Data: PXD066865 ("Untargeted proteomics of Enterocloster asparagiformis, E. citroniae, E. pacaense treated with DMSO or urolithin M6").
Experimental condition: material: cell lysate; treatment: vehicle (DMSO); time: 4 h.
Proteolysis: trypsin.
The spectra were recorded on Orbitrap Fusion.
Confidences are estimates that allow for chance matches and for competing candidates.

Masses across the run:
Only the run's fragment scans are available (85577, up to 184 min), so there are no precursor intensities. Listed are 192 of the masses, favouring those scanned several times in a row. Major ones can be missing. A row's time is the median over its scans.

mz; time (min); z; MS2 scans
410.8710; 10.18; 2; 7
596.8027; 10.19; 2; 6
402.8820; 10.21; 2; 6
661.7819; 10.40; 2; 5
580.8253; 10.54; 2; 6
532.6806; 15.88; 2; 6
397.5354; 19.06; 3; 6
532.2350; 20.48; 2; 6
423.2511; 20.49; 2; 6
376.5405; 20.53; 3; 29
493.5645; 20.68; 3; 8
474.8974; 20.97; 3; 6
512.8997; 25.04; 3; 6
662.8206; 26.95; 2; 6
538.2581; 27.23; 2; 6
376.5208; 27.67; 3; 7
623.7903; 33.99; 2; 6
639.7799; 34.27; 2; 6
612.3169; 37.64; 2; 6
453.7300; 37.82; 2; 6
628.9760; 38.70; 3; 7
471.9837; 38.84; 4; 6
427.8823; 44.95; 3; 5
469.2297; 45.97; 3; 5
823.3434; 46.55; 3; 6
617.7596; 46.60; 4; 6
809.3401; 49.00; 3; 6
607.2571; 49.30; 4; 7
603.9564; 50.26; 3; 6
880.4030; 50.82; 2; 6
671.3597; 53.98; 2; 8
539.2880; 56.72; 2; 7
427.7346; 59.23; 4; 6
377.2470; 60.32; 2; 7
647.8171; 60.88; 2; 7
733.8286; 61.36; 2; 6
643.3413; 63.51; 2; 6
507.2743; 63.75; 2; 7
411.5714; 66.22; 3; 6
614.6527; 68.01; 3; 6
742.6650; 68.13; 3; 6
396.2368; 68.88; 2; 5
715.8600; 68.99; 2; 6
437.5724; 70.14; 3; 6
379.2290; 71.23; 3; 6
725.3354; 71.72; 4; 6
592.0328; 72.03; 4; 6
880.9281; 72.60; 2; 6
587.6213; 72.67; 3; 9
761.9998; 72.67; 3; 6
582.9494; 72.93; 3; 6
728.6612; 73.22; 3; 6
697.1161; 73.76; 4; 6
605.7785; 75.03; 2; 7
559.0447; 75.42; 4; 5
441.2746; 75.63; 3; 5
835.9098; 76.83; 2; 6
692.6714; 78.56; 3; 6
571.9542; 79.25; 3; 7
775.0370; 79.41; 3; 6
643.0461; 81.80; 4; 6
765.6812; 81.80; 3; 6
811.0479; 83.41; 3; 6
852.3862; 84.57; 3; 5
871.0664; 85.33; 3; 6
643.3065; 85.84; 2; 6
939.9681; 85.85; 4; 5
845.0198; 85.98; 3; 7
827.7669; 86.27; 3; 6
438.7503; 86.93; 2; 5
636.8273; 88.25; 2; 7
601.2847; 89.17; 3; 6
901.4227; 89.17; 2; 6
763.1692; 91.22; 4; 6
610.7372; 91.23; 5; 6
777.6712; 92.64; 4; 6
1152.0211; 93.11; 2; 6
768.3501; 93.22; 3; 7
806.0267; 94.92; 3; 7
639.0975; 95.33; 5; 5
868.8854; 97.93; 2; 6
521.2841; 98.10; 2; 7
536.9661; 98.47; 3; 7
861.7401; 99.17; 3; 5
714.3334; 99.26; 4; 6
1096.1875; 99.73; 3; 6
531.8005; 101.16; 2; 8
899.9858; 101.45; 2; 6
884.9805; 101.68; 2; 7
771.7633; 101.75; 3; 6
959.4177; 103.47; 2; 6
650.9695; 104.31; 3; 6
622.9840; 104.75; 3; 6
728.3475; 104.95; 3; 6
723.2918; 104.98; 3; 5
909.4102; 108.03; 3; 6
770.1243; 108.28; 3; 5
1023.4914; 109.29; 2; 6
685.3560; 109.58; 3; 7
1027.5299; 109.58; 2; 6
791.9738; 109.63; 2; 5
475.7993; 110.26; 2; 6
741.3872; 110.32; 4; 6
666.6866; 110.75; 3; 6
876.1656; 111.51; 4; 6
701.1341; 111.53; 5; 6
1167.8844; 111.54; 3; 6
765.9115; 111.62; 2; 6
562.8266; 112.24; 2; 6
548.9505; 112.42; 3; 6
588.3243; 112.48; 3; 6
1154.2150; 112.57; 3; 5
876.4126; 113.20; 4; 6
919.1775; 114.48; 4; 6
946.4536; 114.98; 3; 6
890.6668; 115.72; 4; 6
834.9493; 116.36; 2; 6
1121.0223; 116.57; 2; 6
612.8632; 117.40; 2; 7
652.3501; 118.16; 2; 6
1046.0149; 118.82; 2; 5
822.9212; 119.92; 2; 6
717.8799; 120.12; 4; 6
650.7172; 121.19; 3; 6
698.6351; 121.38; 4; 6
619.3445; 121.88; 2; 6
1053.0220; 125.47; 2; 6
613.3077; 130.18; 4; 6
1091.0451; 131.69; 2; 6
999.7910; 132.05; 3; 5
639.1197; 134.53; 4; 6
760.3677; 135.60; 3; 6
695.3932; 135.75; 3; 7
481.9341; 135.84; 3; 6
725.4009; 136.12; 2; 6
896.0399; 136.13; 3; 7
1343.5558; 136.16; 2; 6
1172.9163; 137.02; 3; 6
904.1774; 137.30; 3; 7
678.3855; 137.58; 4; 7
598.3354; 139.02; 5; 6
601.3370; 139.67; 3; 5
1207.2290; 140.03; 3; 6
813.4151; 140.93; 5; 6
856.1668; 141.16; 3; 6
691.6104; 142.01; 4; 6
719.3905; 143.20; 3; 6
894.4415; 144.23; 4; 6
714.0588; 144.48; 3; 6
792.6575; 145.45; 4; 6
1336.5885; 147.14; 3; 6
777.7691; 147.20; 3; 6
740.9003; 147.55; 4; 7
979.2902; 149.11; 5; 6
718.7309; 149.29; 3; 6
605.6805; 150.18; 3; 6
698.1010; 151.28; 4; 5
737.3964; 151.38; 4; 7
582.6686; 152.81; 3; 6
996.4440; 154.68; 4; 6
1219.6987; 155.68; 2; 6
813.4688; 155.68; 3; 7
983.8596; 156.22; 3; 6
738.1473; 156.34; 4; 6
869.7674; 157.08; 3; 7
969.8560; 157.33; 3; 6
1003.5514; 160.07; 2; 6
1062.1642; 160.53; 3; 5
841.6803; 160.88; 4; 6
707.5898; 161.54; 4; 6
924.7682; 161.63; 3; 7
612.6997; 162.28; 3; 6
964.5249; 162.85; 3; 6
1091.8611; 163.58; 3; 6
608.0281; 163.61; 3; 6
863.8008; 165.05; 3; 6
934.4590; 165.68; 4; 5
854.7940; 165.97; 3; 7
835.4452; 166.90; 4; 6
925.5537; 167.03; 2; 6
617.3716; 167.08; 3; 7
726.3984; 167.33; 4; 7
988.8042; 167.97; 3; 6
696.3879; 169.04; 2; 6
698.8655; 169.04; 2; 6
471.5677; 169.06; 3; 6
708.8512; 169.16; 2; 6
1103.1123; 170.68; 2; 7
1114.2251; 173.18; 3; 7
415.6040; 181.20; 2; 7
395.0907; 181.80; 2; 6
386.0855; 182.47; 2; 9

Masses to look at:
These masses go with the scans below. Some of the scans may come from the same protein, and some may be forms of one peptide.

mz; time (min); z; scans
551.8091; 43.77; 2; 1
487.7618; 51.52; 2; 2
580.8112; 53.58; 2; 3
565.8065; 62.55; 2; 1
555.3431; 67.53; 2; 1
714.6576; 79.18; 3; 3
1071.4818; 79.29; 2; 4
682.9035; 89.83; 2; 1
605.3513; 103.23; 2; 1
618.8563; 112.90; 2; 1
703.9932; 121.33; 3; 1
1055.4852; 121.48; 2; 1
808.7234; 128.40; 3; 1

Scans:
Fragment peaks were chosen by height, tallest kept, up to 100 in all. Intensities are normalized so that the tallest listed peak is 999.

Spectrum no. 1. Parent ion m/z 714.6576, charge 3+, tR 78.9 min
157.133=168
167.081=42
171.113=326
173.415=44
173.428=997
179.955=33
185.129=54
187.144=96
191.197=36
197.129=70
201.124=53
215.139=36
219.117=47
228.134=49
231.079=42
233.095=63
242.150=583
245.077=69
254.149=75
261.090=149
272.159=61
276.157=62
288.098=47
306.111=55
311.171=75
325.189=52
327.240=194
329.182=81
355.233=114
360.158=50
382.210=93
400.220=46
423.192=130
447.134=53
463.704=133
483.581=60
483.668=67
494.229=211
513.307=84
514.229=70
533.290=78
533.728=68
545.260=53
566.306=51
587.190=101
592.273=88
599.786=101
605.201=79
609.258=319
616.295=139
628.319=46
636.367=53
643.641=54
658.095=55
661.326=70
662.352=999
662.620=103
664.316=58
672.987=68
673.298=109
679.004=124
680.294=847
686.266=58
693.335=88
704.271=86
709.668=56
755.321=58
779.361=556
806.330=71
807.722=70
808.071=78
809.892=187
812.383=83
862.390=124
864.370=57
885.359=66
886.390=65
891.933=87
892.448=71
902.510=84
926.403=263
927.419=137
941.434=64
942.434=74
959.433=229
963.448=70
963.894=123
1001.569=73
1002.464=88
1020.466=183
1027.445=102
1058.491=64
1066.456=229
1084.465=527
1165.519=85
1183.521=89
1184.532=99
Possible sequences:
* VAAISASDDEVGTM(ox)VADAM(ox)EK (99%)
Protein: Chaperonin GroEL (groL, A0A3E2VRF1, Enterocloster citroniae)
Fragment annotation: 276.157 (y2); 423.192 (y3); 494.229 (y4); 609.258 (y5); 680.294 (y6); 779.361 (y7); 926.403 (y8); 463.704 (y8^2+); 1027.445 (y9); 514.229 (y9^2+); 1084.465 (y10); 1183.521 (y11); 592.273 (y11^2+); 171.113 (b2); 242.150 (b3); 355.233 (b4); 513.307 (b6); 959.433 (b10); 1058.491 (b11); 545.260 (y5-CH4SO); 616.295 (y6-CH4SO); 963.448 (y9-CH4SO); 1020.466 (y10-CH4SO); 1066.456 (y10-H2O); 533.728 (y10-H2O^2+); 1165.519 (y11-H2O); 806.330 (y15-H2O^2+); 885.359 (y17-H2O^2+); 812.383 (b9-H2O); 941.434 (b10-H2O); 327.240 (a4); 157.133 (internal AI-CO); 185.129 (internal AI); 201.124 (internal IS); 245.077 (internal DE); 254.149 (internal AIS-H2O); 272.159 (internal AIS); 306.111 (internal GTM(ox)); 447.134 (internal SDDE); 942.434 (b10-H2O isotope); 1184.532 (y11 isotope)

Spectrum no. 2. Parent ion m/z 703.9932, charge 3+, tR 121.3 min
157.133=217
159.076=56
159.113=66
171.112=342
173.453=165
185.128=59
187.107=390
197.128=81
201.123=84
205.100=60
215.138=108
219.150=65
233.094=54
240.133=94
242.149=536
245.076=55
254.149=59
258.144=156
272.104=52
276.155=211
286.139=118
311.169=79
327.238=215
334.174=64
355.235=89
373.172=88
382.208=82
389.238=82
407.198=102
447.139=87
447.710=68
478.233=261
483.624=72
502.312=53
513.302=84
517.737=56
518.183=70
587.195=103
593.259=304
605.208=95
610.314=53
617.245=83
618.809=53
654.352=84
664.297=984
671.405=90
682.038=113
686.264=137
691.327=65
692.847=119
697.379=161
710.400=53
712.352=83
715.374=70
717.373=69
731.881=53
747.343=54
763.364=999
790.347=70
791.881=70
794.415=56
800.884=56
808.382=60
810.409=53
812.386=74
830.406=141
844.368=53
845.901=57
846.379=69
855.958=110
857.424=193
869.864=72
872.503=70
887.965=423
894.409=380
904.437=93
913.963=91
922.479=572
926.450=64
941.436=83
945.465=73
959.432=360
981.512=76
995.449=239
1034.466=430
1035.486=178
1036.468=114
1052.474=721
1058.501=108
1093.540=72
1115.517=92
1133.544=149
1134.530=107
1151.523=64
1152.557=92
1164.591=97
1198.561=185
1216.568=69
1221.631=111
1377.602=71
Compared with scan 1, the neutral mass is about 31.99 Da lighter. Shared peaks include scan 1's b2, b3, b4, b6, b10, b11 and y2. Shifted by that mass, divided by the ion's charge: scan 1's y8 to 894.409, y8^2+ to 447.710, y9 to 995.449, y10 to 1052.474.
Possible sequences:
* VAAISASDDEVGTMVADAMEK (99%)
Protein: Chaperonin GroEL (groL, A0A3E2VRF1, Enterocloster citroniae)
Fragment annotation: 276.155 (y2); 407.198 (y3); 478.233 (y4); 593.259 (y5); 664.297 (y6); 763.364 (y7); 894.409 (y8); 447.710 (y8^2+); 995.449 (y9); 1052.474 (y10); 171.112 (b2); 242.149 (b3); 355.235 (b4); 513.302 (b6); 959.432 (b10); 1058.501 (b11); 1115.517 (b12); 1216.568 (b13); 258.144 (y2-H2O); 1034.466 (y10-H2O); 517.737 (y10-H2O^2+); 1133.544 (y11-H2O); 1134.530 (y11-NH3); 1377.602 (y13-H2O); 869.864 (y17-NH3^2+); 812.386 (b9-H2O); 1198.561 (b13-H2O); 327.238 (a4); 157.133 (internal AI-CO); 159.076 (internal SA); 185.128 (internal AI); 201.123 (internal IS); 205.100 (internal TM-CO); 233.094 (internal TM); 245.076 (internal DE); 286.139 (internal EVG)

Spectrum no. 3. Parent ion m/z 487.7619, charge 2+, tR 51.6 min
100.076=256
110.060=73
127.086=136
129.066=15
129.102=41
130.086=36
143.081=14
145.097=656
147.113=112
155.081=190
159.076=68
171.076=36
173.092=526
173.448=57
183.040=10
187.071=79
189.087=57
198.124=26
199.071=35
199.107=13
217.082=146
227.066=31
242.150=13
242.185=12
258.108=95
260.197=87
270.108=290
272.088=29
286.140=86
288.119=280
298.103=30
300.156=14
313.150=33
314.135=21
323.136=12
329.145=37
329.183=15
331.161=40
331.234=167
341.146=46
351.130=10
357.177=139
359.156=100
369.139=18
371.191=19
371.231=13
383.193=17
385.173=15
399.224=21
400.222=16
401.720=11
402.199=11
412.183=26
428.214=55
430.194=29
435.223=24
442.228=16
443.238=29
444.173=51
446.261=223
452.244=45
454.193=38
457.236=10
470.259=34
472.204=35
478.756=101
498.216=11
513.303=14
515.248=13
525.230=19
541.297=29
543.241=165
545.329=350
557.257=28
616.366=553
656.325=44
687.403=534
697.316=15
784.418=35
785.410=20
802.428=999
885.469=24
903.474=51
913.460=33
Possible sequences:
* ATDAAVDAIK (99%)
Protein: Chaperonin GroEL (groL, A0A3E2VRF1, Enterocloster citroniae)
Fragment annotation: 147.113 (y1); 260.197 (y2); 331.234 (y3); 446.261 (y4); 545.329 (y5); 616.366 (y6); 687.403 (y7); 802.428 (y8); 401.720 (y8^2+); 903.474 (y9); 452.244 (y9^2+); 173.092 (b2); 288.119 (b3); 359.156 (b4); 430.194 (b5); 129.102 (y1-H2O); 130.086 (y1-NH3); 242.185 (y2-H2O); 784.418 (y8-H2O); 785.410 (y8-NH3); 885.469 (y9-H2O); 443.238 (y9-H2O^2+); 155.081 (b2-H2O); 270.108 (b3-H2O); 341.146 (b4-H2O); 412.183 (b5-H2O); 697.316 (b8-H2O); 145.097 (a2); 331.161 (a4); 402.199 (a5); 478.756 (prec-H2O^2+); 143.081 (internal AA); 159.076 (internal DA-CO); 187.071 (internal DA); 189.087 (internal TD-CO); 199.071 (internal TD-H2O); 217.082 (internal TD); 242.150 (internal AAV); 258.108 (internal DAA); 286.140 (internal AVD); 300.156 (internal DAI); 357.177 (internal DAAV); 399.224 (internal VDAI)

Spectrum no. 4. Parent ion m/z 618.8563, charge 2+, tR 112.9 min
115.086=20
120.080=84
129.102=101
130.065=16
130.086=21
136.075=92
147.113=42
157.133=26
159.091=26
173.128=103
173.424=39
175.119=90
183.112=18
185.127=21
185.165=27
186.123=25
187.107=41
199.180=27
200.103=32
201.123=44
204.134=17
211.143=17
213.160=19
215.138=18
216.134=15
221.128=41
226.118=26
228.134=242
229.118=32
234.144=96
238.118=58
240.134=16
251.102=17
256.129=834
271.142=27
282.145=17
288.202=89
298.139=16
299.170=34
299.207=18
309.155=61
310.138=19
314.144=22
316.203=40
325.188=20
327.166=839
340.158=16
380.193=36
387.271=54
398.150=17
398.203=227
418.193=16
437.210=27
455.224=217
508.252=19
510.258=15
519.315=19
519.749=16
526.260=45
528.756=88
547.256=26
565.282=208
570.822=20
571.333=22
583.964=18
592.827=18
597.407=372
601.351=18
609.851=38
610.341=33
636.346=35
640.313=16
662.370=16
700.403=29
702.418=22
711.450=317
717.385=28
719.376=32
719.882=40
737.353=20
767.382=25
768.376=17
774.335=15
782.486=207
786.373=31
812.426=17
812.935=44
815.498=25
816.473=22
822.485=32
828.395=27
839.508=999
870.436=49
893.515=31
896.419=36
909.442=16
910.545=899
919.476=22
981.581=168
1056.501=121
Possible sequences:
* (fo)-NLAAGANPIVLR (85%)
Protein: Chaperonin GroEL (groL, A0A3E2VRF1, Enterocloster citroniae)
Fragment annotation: 175.119 (y1); 288.202 (y2); 387.271 (y3); 597.407 (y5); 711.450 (y6); 782.486 (y7); 839.508 (y8); 910.545 (y9); 981.581 (y10); 256.129 (b2); 327.166 (b3); 398.203 (b4); 455.224 (b5); 526.260 (b6); 737.353 (b8); 822.485 (y8-NH3); 893.515 (y9-NH3); 238.118 (b2-H2O); 309.155 (b3-H2O); 310.138 (b3-NH3); 380.193 (b4-H2O); 437.210 (b5-H2O); 508.252 (b6-H2O); 228.134 (a2); 299.170 (a3); 609.851 (prec-H2O^2+); 610.341 (prec-NH3^2+); 157.133 (internal LA-CO); 185.127 (internal LA); 185.165 (internal IV-CO); 200.103 (internal AAG); 211.143 (internal PI); 213.160 (internal IV); 271.142 (internal AAGA); 314.144 (internal AGAN); 325.188 (internal NPI); 340.158 (internal GANP)

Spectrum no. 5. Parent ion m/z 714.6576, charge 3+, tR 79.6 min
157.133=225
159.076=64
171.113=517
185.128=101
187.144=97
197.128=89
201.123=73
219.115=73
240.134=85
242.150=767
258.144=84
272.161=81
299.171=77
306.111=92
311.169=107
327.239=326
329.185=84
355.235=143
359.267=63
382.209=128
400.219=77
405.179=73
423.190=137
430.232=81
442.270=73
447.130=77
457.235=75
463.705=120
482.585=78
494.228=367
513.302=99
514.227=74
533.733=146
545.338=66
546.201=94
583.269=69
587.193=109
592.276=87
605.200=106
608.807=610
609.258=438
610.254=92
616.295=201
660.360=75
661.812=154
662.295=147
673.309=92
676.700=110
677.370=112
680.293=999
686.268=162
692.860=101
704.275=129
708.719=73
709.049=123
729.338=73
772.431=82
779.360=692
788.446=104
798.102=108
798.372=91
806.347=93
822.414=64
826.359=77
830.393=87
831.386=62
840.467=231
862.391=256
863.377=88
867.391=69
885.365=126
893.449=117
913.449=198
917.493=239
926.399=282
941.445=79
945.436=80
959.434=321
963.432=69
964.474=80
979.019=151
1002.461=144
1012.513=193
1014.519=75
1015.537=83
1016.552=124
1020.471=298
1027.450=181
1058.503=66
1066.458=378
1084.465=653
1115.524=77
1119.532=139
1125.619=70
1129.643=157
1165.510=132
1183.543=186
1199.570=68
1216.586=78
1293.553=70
The same precursor as scan 1. The peaks in common include scan 1's y7, y8, y8^2+, y9, y9^2+, y10, y11 and y11^2+.
Possible sequences:
* VAAISASDDEVGTM(ox)VADAM(ox)EK (99%)
Protein: Chaperonin GroEL (groL, A0A3E2VRF1, Enterocloster citroniae)
Fragment annotation: 423.190 (y3); 494.228 (y4); 609.258 (y5); 680.293 (y6); 779.360 (y7); 926.399 (y8); 463.705 (y8^2+); 1027.450 (y9); 514.227 (y9^2+); 1084.465 (y10); 1183.543 (y11); 592.276 (y11^2+); 171.113 (b2); 242.150 (b3); 355.235 (b4); 442.270 (b5); 513.302 (b6); 830.393 (b9); 959.434 (b10); 1058.503 (b11); 1115.524 (b12); 1216.586 (b13); 258.144 (y2-H2O); 405.179 (y3-H2O); 430.232 (y4-CH4SO); 616.295 (y6-CH4SO); 1020.471 (y10-CH4SO); 1066.458 (y10-H2O); 533.733 (y10-H2O^2+); 1119.532 (y11-CH4SO); 1165.510 (y11-H2O); 583.269 (y11-H2O^2+); 885.365 (y17-H2O^2+); 327.239 (a4); 157.133 (internal AI-CO); 159.076 (internal SA); 185.128 (internal AI); 201.123 (internal IS); 272.161 (internal AIS); 306.111 (internal GTM(ox))

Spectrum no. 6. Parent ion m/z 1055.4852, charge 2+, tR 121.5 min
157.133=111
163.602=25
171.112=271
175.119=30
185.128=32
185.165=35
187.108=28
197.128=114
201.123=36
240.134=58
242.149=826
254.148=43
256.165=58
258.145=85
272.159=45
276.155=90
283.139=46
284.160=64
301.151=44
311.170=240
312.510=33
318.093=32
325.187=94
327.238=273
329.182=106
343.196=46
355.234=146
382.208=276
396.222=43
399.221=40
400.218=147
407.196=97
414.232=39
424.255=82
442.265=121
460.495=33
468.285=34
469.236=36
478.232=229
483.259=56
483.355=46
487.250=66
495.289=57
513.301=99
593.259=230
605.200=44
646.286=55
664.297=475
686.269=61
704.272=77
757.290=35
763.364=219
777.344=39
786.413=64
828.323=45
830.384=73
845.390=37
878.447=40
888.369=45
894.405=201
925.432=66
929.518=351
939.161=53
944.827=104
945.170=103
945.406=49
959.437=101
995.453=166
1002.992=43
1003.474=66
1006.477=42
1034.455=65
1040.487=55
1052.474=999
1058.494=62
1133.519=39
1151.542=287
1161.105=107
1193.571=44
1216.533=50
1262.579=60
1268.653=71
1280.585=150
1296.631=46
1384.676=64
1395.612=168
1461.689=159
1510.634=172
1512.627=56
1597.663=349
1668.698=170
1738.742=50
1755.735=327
The same neutral mass as scan 2, at another charge and at about the same time. Recurring here: scan 2's y3, y4, y5, y6, y7, y8, y9 and y10.
Possible sequences:
* VAAISASDDEVGTMVADAMEK (99%)
Protein: Chaperonin GroEL (groL, A0A3E2VRF1, Enterocloster citroniae)
Fragment annotation: 276.155 (y2); 407.196 (y3); 478.232 (y4); 593.259 (y5); 664.297 (y6); 763.364 (y7); 894.405 (y8); 995.453 (y9); 1052.474 (y10); 1151.542 (y11); 1280.585 (y12); 1395.612 (y13); 1510.634 (y14); 1597.663 (y15); 1668.698 (y16); 1755.735 (y17); 171.112 (b2); 242.149 (b3); 355.234 (b4); 442.265 (b5); 513.301 (b6); 830.384 (b9); 959.437 (b10); 1058.494 (b11); 258.145 (y2-H2O); 646.286 (y6-H2O); 1034.455 (y10-H2O); 1262.579 (y12-H2O); 424.255 (b5-H2O); 495.289 (b6-H2O); 1040.487 (b11-H2O); 327.238 (a4); 157.133 (internal AI-CO); 185.128 (internal AI); 201.123 (internal IS); 254.148 (internal AIS-H2O); 256.165 (internal AAI); 272.159 (internal AIS); 318.093 (internal SDD); 343.196 (internal AAIS)

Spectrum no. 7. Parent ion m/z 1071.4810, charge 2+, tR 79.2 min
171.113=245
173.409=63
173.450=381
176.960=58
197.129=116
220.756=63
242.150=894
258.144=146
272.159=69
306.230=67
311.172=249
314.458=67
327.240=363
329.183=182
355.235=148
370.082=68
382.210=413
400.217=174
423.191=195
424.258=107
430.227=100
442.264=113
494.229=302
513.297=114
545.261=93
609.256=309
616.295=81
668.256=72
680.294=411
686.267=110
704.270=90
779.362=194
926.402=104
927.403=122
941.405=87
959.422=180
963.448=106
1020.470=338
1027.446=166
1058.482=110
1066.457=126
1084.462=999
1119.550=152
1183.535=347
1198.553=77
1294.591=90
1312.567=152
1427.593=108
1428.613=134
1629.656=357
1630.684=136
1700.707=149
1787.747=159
Same neutral mass as scan 1, at another charge and at about the same time. The peaks in common include scan 1's y4, y5, y6, y7, y8, y9, y10 and y11.
Possible sequences:
* VAAISASDDEVGTM(ox)VADAM(ox)EK (99%)
Protein: Chaperonin GroEL (groL, A0A3E2VRF1, Enterocloster citroniae)
Fragment annotation: 423.191 (y3); 494.229 (y4); 609.256 (y5); 680.294 (y6); 779.362 (y7); 926.402 (y8); 1027.446 (y9); 1084.462 (y10); 1183.535 (y11); 1312.567 (y12); 1427.593 (y13); 1629.656 (y15); 1700.707 (y16); 1787.747 (y17); 171.113 (b2); 242.150 (b3); 355.235 (b4); 442.264 (b5); 513.297 (b6); 959.422 (b10); 1058.482 (b11); 258.144 (y2-H2O); 430.227 (y4-CH4SO); 545.261 (y5-CH4SO); 616.295 (y6-CH4SO); 963.448 (y9-CH4SO); 1020.470 (y10-CH4SO); 1066.457 (y10-H2O); 424.258 (b5-H2O); 941.405 (b10-H2O); 1198.553 (b13-H2O); 327.240 (a4); 272.159 (internal AIS); 927.403 (y8 isotope)

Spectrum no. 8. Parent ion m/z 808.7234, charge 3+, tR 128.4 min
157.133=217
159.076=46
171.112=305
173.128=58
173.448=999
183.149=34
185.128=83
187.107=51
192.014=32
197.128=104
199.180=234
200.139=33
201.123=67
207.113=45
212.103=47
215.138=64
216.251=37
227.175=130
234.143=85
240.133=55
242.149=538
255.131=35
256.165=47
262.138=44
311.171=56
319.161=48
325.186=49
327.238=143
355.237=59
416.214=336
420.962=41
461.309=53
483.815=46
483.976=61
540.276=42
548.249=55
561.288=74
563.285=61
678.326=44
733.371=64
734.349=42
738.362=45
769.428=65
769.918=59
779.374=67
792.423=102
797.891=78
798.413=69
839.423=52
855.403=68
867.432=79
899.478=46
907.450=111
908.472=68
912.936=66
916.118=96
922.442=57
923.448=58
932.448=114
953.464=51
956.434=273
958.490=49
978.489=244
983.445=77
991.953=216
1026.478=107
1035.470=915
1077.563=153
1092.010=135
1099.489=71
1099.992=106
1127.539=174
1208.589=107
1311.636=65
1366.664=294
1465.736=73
Compared with scan 2, this peptide measures about 314.19 Da heavier. Shared peaks include that scan's b2, b3 and b4. Shifted by that mass: scan 2's y4 to 792.423 (y7 here), y5 to 907.450 (y8 here), y6 to 978.489 (y9 here), y7 to 1077.563 (y10 here), y8 to 1208.589 (y11 here).
Possible sequences:
* VAAISASDDEVGTMVADAMEKVSK (99%)
Protein: Chaperonin GroEL (groL, A0A3E2VRF1, Enterocloster citroniae)
Fragment annotation: 234.143 (y2); 461.309 (y4); 792.423 (y7); 907.450 (y8); 978.489 (y9); 1077.563 (y10); 1208.589 (y11); 1366.664 (y13); 1465.736 (y14); 733.371 (y14^2+); 797.891 (y15^2+); 855.403 (y16^2+); 956.434 (y18^2+); 991.953 (y19^2+); 1035.470 (y20^2+); 1092.010 (y21^2+); 1127.539 (y22^2+); 171.112 (b2); 242.149 (b3); 355.237 (b4); 983.445 (y19-NH3^2+); 327.238 (a4); 157.133 (internal AI-CO); 159.076 (internal SA); 173.128 (internal IS-CO); 185.128 (internal AI); 187.107 (internal VS); 201.123 (internal IS); 256.165 (internal AAI)

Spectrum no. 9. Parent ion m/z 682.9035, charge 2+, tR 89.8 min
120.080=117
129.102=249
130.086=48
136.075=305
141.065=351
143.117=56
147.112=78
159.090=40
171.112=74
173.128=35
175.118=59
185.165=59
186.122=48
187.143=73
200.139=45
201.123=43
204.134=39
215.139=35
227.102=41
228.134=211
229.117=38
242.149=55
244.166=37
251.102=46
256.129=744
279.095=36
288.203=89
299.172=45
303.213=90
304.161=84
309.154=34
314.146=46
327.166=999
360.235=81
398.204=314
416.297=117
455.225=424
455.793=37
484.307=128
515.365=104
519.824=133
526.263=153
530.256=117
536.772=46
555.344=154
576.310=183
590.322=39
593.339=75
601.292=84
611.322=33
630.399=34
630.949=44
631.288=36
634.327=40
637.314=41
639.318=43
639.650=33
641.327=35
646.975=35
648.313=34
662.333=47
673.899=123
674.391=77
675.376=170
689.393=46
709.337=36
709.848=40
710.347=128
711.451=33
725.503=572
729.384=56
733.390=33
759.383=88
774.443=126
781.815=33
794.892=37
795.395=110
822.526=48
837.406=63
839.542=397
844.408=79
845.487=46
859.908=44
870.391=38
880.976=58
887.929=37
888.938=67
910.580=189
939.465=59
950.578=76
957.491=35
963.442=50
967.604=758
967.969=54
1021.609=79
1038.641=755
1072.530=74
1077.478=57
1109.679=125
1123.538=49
Against scan 4, the neutral mass is about 128.09 Da heavier. The peaks in common include that scan's b2, b3, b4, b5 and b6. Shifted by that mass: scan 4's y1 to 303.213 (y2 here), y2 to 416.297 (y3 here), y3 to 515.365 (y4 here), y5 to 725.503 (y6 here), y6 to 839.542 (y7 here).
Possible sequences:
* (fo)-NLAAGANPIVLRK (90%)
Protein: Chaperonin GroEL (groL, A0A3E2VRF1, Enterocloster citroniae)
Fragment annotation: 147.112 (y1); 303.213 (y2); 416.297 (y3); 515.365 (y4); 725.503 (y6); 839.542 (y7); 910.580 (y8); 455.793 (y8^2+); 967.604 (y9); 484.307 (y9^2+); 1038.641 (y10); 519.824 (y10^2+); 1109.679 (y11); 555.344 (y11^2+); 256.129 (b2); 327.166 (b3); 398.204 (b4); 455.225 (b5); 526.263 (b6); 129.102 (y1-H2O); 130.086 (y1-NH3); 822.526 (y7-NH3); 950.578 (y9-NH3); 1021.609 (y10-NH3); 309.154 (b3-H2O); 228.134 (a2); 299.172 (a3); 673.899 (prec-H2O^2+); 674.391 (prec-NH3^2+); 314.146 (internal AGAN)

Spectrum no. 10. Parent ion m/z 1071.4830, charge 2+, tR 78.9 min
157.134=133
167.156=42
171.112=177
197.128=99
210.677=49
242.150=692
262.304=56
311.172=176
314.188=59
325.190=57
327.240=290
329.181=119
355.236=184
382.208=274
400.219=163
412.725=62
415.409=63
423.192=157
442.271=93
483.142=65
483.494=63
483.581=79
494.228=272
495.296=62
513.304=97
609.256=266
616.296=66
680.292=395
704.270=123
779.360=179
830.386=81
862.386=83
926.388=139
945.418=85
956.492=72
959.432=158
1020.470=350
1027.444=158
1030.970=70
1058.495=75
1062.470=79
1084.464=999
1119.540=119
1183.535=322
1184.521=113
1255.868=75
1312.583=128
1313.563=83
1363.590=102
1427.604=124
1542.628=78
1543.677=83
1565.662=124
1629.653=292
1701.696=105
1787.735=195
Same neutral mass as scan 1, at another charge and at about the same time. Shared peaks include scan 1's y4, y5, y6, y7, y8, y9, y10 and y11.
Possible sequences:
* VAAISASDDEVGTM(ox)VADAM(ox)EK (99%)
Protein: Chaperonin GroEL (groL, A0A3E2VRF1, Enterocloster citroniae)
Fragment annotation: 423.192 (y3); 494.228 (y4); 609.256 (y5); 680.292 (y6); 779.360 (y7); 926.388 (y8); 1027.444 (y9); 1084.464 (y10); 1183.535 (y11); 1312.583 (y12); 1427.604 (y13); 1542.628 (y14); 1629.653 (y15); 1787.735 (y17); 171.112 (b2); 242.150 (b3); 355.236 (b4); 442.271 (b5); 513.304 (b6); 830.386 (b9); 959.432 (b10); 1058.495 (b11); 616.296 (y6-CH4SO); 1020.470 (y10-CH4SO); 1119.540 (y11-CH4SO); 1565.662 (y15-CH4SO); 495.296 (b6-H2O); 327.240 (a4); 1062.470 (prec-H2O^2+)

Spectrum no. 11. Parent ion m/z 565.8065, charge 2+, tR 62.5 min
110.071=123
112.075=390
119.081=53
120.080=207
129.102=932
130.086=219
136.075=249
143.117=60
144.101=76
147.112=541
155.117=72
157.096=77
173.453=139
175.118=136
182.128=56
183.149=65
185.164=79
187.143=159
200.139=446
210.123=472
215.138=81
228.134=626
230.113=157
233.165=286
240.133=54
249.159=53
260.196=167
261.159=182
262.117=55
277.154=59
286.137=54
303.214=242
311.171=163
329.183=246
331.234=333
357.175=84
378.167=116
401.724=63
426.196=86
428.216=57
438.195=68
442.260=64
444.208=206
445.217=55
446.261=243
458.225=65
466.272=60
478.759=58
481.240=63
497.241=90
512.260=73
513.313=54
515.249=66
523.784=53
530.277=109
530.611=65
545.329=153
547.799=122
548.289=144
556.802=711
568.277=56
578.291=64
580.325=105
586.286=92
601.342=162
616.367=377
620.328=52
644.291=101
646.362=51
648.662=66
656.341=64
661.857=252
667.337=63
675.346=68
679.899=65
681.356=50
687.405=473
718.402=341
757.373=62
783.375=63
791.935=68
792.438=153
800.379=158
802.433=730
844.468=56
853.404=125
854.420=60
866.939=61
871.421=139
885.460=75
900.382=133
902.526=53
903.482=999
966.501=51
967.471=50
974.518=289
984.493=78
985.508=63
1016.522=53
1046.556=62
Compared with scan 3, this peptide measures about 156.09 Da heavier. Recurring here: scan 3's y3, y4, y5, y6, y7, y8, y8^2+ and y9. Moved by the same mass: scan 3's b2 to 329.183 (b3 here), b3 to 444.208 (b4 here), b4 to 515.249 (b5 here), b5 to 586.286 (b6 here).
Possible sequences:
* (fo)-KATDAAVDAIK (90%)
Protein: Chaperonin GroEL (groL, A0A3E2VRF1, Enterocloster citroniae)
Fragment annotation: 147.112 (y1); 260.196 (y2); 331.234 (y3); 446.261 (y4); 545.329 (y5); 616.367 (y6); 687.405 (y7); 802.433 (y8); 401.724 (y8^2+); 903.482 (y9); 974.518 (y10); 157.096 (b1); 228.134 (b2); 329.183 (b3); 444.208 (b4); 515.249 (b5); 586.286 (b6); 800.379 (b8); 871.421 (b9); 984.493 (b10); 130.086 (y1-NH3); 885.460 (y9-H2O); 478.759 (y10-H2O^2+); 210.123 (b2-H2O); 311.171 (b3-H2O); 426.196 (b4-H2O); 497.241 (b5-H2O); 568.277 (b6-H2O); 667.337 (b7-H2O); 853.404 (b9-H2O); 966.501 (b10-H2O); 967.471 (b10-NH3); 129.102 (a1); 200.139 (a2); 556.802 (prec-H2O^2+); 357.175 (internal DAAV)

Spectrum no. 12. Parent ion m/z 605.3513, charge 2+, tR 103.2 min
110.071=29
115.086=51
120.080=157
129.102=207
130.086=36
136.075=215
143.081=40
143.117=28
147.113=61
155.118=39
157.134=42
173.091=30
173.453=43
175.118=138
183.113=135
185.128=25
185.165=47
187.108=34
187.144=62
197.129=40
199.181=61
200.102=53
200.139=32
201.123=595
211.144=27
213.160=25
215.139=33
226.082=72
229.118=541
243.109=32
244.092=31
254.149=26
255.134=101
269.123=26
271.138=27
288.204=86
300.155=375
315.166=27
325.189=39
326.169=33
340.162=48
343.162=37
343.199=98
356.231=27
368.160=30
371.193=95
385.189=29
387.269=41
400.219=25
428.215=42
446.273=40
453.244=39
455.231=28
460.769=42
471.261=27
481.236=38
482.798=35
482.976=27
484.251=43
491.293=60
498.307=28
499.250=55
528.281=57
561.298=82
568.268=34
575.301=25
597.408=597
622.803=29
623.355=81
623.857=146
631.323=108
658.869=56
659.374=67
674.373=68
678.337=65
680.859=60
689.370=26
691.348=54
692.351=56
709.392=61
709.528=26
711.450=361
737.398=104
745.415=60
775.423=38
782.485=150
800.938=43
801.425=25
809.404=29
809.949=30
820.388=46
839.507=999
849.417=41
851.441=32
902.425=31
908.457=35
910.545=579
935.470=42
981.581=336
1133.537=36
Against scan 4, this peptide measures about 27.01 Da lighter. Recurring here: scan 4's y2, y3, y5, y6, y7, y8, y9 and y10. Shifted by that mass: that scan's b2 to 229.118, b3 to 300.155, b4 to 371.193, b5 to 428.215, b6 to 499.250.
Possible sequences:
* N(deam)LAAGANPIVLR (99%)
Protein: Chaperonin GroEL (groL, A0A3E2VRF1, Enterocloster citroniae)
Fragment annotation: 175.118 (y1); 288.204 (y2); 387.269 (y3); 597.408 (y5); 711.450 (y6); 356.231 (y6^2+); 782.485 (y7); 839.507 (y8); 910.545 (y9); 981.581 (y10); 491.293 (y10^2+); 229.118 (b2); 300.155 (b3); 371.193 (b4); 428.215 (b5); 499.250 (b6); 481.236 (b6-H2O); 201.123 (a2); 343.199 (a4); 400.219 (a5); 115.086 (internal AA-CO); 143.081 (internal AA); 157.134 (internal LA-CO); 185.128 (internal LA); 185.165 (internal IV-CO); 200.102 (internal AAG); 211.144 (internal PI); 213.160 (internal IV); 243.109 (internal GAN); 271.138 (internal AAGA); 325.189 (internal NPI); 340.162 (internal GANP)

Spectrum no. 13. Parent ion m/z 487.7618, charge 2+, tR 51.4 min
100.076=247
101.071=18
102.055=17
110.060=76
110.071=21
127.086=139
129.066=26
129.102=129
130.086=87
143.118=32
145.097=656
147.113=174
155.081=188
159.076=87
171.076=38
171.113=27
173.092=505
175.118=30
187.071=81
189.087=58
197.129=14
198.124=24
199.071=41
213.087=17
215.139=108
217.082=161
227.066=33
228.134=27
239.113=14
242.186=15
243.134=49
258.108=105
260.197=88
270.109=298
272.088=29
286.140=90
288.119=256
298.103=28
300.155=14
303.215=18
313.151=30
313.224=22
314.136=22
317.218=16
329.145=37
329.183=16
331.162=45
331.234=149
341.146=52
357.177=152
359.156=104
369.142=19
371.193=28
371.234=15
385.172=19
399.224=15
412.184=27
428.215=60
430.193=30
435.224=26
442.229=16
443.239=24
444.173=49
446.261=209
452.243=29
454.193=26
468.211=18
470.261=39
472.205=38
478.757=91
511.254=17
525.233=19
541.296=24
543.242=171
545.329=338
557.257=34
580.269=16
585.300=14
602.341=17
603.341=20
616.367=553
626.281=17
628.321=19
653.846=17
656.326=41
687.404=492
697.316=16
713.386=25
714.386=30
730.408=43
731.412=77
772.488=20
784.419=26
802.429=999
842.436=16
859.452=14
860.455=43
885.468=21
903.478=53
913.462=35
The same precursor as scan 3 and at about the same time. Shared peaks include scan 3's y3, y4, y5, y6, y7, y8, y9 and y9^2+.
Possible sequences:
* ATDAAVDAIK (99%)
Protein: Chaperonin GroEL (groL, A0A3E2VRF1, Enterocloster citroniae)
Fragment annotation: 147.113 (y1); 260.197 (y2); 331.234 (y3); 446.261 (y4); 545.329 (y5); 616.367 (y6); 687.404 (y7); 802.429 (y8); 903.478 (y9); 452.243 (y9^2+); 173.092 (b2); 288.119 (b3); 359.156 (b4); 430.193 (b5); 129.102 (y1-H2O); 130.086 (y1-NH3); 242.186 (y2-H2O); 313.224 (y3-H2O); 784.419 (y8-H2O); 885.468 (y9-H2O); 443.239 (y9-H2O^2+); 155.081 (b2-H2O); 270.109 (b3-H2O); 341.146 (b4-H2O); 412.184 (b5-H2O); 511.254 (b6-H2O); 626.281 (b7-H2O); 697.316 (b8-H2O); 145.097 (a2); 331.162 (a4); 478.757 (prec-H2O^2+); 143.118 (internal AV-CO); 159.076 (internal DA-CO); 171.113 (internal AV); 187.071 (internal DA); 189.087 (internal TD-CO); 199.071 (internal TD-H2O); 217.082 (internal TD); 258.108 (internal DAA); 286.140 (internal AVD); 300.155 (internal DAI); 357.177 (internal DAAV); 399.224 (internal VDAI)

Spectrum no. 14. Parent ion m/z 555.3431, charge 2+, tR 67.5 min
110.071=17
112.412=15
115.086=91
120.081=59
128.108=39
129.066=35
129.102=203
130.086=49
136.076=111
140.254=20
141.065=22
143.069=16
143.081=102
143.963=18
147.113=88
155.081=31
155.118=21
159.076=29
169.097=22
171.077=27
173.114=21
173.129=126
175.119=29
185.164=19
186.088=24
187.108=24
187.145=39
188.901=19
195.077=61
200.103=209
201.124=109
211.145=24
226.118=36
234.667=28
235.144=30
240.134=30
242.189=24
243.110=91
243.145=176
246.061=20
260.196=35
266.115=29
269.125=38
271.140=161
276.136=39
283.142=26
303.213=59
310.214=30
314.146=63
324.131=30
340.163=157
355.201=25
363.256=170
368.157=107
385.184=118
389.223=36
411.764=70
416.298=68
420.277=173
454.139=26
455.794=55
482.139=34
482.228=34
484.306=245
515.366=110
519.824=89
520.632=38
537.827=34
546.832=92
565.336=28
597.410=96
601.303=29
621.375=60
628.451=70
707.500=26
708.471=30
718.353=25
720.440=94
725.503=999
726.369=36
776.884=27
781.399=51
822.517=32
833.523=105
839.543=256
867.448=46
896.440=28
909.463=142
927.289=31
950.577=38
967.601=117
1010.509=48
Relative to scan 9, this peptide measures about 255.12 Da lighter. Shared peaks include scan 9's y3, y4, y6, y7, y8^2+, y9, y9^2+ and y10^2+. Shifted by that mass: that scan's b4 to 143.081 (b2 here), b5 to 200.103 (b3 here), b6 to 271.140 (b4 here).
Possible sequences:
* AAGANPIVLRK (99%)
Protein: Chaperonin GroEL (groL, A0A3E2VRF1, Enterocloster citroniae)
Fragment annotation: 147.113 (y1); 303.213 (y2); 416.298 (y3); 515.366 (y4); 628.451 (y5); 725.503 (y6); 363.256 (y6^2+); 839.543 (y7); 420.277 (y7^2+); 455.794 (y8^2+); 967.601 (y9); 484.306 (y9^2+); 519.824 (y10^2+); 143.081 (b2); 200.103 (b3); 271.140 (b4); 385.184 (b5); 129.102 (y1-H2O); 130.086 (y1-NH3); 708.471 (y6-NH3); 822.517 (y7-NH3); 411.764 (y7-NH3^2+); 950.577 (y9-NH3); 368.157 (b5-NH3); 115.086 (a2); 243.145 (a4); 546.832 (prec-NH3^2+); 129.066 (internal AG); 186.088 (internal AN); 211.145 (internal PI); 243.110 (internal GAN); 283.142 (internal ANP); 310.214 (internal PIV); 314.146 (internal AGAN); 340.163 (internal GANP)

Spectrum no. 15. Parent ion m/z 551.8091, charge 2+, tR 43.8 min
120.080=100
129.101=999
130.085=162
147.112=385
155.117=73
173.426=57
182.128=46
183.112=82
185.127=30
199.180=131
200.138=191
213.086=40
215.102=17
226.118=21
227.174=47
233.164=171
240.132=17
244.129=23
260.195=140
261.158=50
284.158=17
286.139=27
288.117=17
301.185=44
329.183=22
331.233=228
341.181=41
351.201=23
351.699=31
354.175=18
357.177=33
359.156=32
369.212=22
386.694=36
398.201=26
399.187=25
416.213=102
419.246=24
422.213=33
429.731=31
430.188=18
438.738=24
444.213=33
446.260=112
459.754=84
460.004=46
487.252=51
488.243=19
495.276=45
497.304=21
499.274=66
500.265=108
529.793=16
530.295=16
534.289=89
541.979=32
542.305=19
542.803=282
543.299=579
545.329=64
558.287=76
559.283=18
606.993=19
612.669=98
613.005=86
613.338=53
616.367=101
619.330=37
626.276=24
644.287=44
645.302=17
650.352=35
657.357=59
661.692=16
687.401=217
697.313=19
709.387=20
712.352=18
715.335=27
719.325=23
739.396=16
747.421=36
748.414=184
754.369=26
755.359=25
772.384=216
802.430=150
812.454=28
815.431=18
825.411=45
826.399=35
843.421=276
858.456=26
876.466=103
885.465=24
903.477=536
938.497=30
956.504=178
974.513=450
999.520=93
Against scan 11, this peptide measures about 27.99 Da lighter. Shared peaks include scan 11's y3, y4, y5, y6, y7, y8, y9 and y10. Moved by the same mass: that scan's b2 to 200.138, b3 to 301.185, b4 to 416.213, b5 to 487.252, b6 to 558.287.
Possible sequences:
* KATDAAVDAIK (99%)
Protein: Chaperonin GroEL (groL, A0A3E2VRF1, Enterocloster citroniae)
Fragment annotation: 147.112 (y1); 260.195 (y2); 331.233 (y3); 446.260 (y4); 545.329 (y5); 616.367 (y6); 687.401 (y7); 802.430 (y8); 903.477 (y9); 974.513 (y10); 200.138 (b2); 301.185 (b3); 416.213 (b4); 487.252 (b5); 244.129 (b5^2+); 558.287 (b6); 657.357 (b7); 329.183 (b7^2+); 772.384 (b8); 386.694 (b8^2+); 843.421 (b9); 422.213 (b9^2+); 956.504 (b10); 129.101 (y1-H2O); 130.085 (y1-NH3); 885.465 (y9-H2O); 182.128 (b2-H2O); 183.112 (b2-NH3); 284.158 (b3-NH3); 398.201 (b4-H2O); 399.187 (b4-NH3); 754.369 (b8-H2O); 755.359 (b8-NH3); 825.411 (b9-H2O); 826.399 (b9-NH3); 938.497 (b10-H2O); 530.295 (a6); 542.803 (prec-H2O^2+); 543.299 (prec-NH3^2+); 185.127 (internal AI); 215.102 (internal VD); 286.139 (internal AVD); 288.117 (internal ATD); 357.177 (internal DAAV); 359.156 (internal ATDA)

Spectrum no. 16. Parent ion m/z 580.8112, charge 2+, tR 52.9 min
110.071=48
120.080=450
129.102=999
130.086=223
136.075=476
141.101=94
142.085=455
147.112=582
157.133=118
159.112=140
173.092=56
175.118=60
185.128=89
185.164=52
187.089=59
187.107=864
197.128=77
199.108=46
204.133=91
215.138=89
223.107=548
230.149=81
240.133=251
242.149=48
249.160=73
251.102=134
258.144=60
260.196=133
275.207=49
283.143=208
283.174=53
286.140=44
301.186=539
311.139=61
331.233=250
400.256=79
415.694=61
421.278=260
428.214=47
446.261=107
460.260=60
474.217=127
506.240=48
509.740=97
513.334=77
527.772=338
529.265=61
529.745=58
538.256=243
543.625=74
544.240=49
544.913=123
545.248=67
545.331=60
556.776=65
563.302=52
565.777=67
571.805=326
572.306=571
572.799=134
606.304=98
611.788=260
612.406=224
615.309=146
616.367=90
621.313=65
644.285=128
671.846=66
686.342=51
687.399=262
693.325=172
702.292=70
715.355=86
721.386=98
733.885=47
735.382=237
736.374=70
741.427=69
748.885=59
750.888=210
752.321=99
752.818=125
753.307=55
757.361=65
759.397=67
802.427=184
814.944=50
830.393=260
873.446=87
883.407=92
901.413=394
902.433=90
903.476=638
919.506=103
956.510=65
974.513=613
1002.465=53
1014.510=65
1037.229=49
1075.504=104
Relative to scan 15, the neutral mass is about 58.00 Da heavier. Shared peaks include scan 15's y3, y4, y5, y6, y7, y8, y9 and y10. Shifted by that mass: scan 15's b2 to 258.144, b4 to 474.217, b5 to 545.248, b7 to 715.355, b8 to 830.393.
Possible sequences:
* K(cm)ATDAAVDAIK (75%)
Protein: Chaperonin GroEL (groL, A0A3E2VRF1, Enterocloster citroniae), if the peptide is right
Fragment annotation: 147.112 (y1); 260.196 (y2); 331.233 (y3); 446.261 (y4); 545.331 (y5); 616.367 (y6); 687.399 (y7); 802.427 (y8); 903.476 (y9); 974.513 (y10); 258.144 (b2); 474.217 (b4); 545.248 (b5); 715.355 (b7); 830.393 (b8); 415.694 (b8^2+); 901.413 (b9); 1014.510 (b10); 129.102 (y1-H2O); 130.086 (y1-NH3); 956.510 (y10-H2O); 240.133 (b2-H2O); 883.407 (b9-H2O); 159.112 (a1); 230.149 (a2); 571.805 (prec-H2O^2+); 572.306 (prec-NH3^2+); 242.149 (internal AAV); 286.140 (internal AVD)

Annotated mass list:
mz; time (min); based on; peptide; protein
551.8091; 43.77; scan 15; KATDAAVDAIK; groL
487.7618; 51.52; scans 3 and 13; ATDAAVDAIK; groL
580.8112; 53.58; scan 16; K(cm)ATDAAVDAIK (uncertain); groL, if the peptide is right
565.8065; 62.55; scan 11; (fo)-KATDAAVDAIK; groL
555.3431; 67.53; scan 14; AAGANPIVLRK; groL
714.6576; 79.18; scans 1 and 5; VAAISASDDEVGTM(ox)VADAM(ox)EK; groL
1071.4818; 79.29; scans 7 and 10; VAAISASDDEVGTM(ox)VADAM(ox)EK; groL
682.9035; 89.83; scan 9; (fo)-NLAAGANPIVLRK; groL
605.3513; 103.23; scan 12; N(deam)LAAGANPIVLR; groL
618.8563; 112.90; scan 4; (fo)-NLAAGANPIVLR; groL
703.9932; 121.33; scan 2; VAAISASDDEVGTMVADAMEK; groL
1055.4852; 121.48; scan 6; VAAISASDDEVGTMVADAMEK; groL
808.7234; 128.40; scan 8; VAAISASDDEVGTMVADAMEKVSK; groL

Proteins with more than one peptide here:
- Scans 1, 2, 3, 4, 5, 6, 7, 8, 9, 10, 11, 12, 13, 14 and 15: 7 peptides of Chaperonin GroEL (groL, A0A3E2VRF1, Enterocloster citroniae). These scans cover residues 105-117, 121-131 and 146-169 of its 540 residues. Scan 16 may belong here too.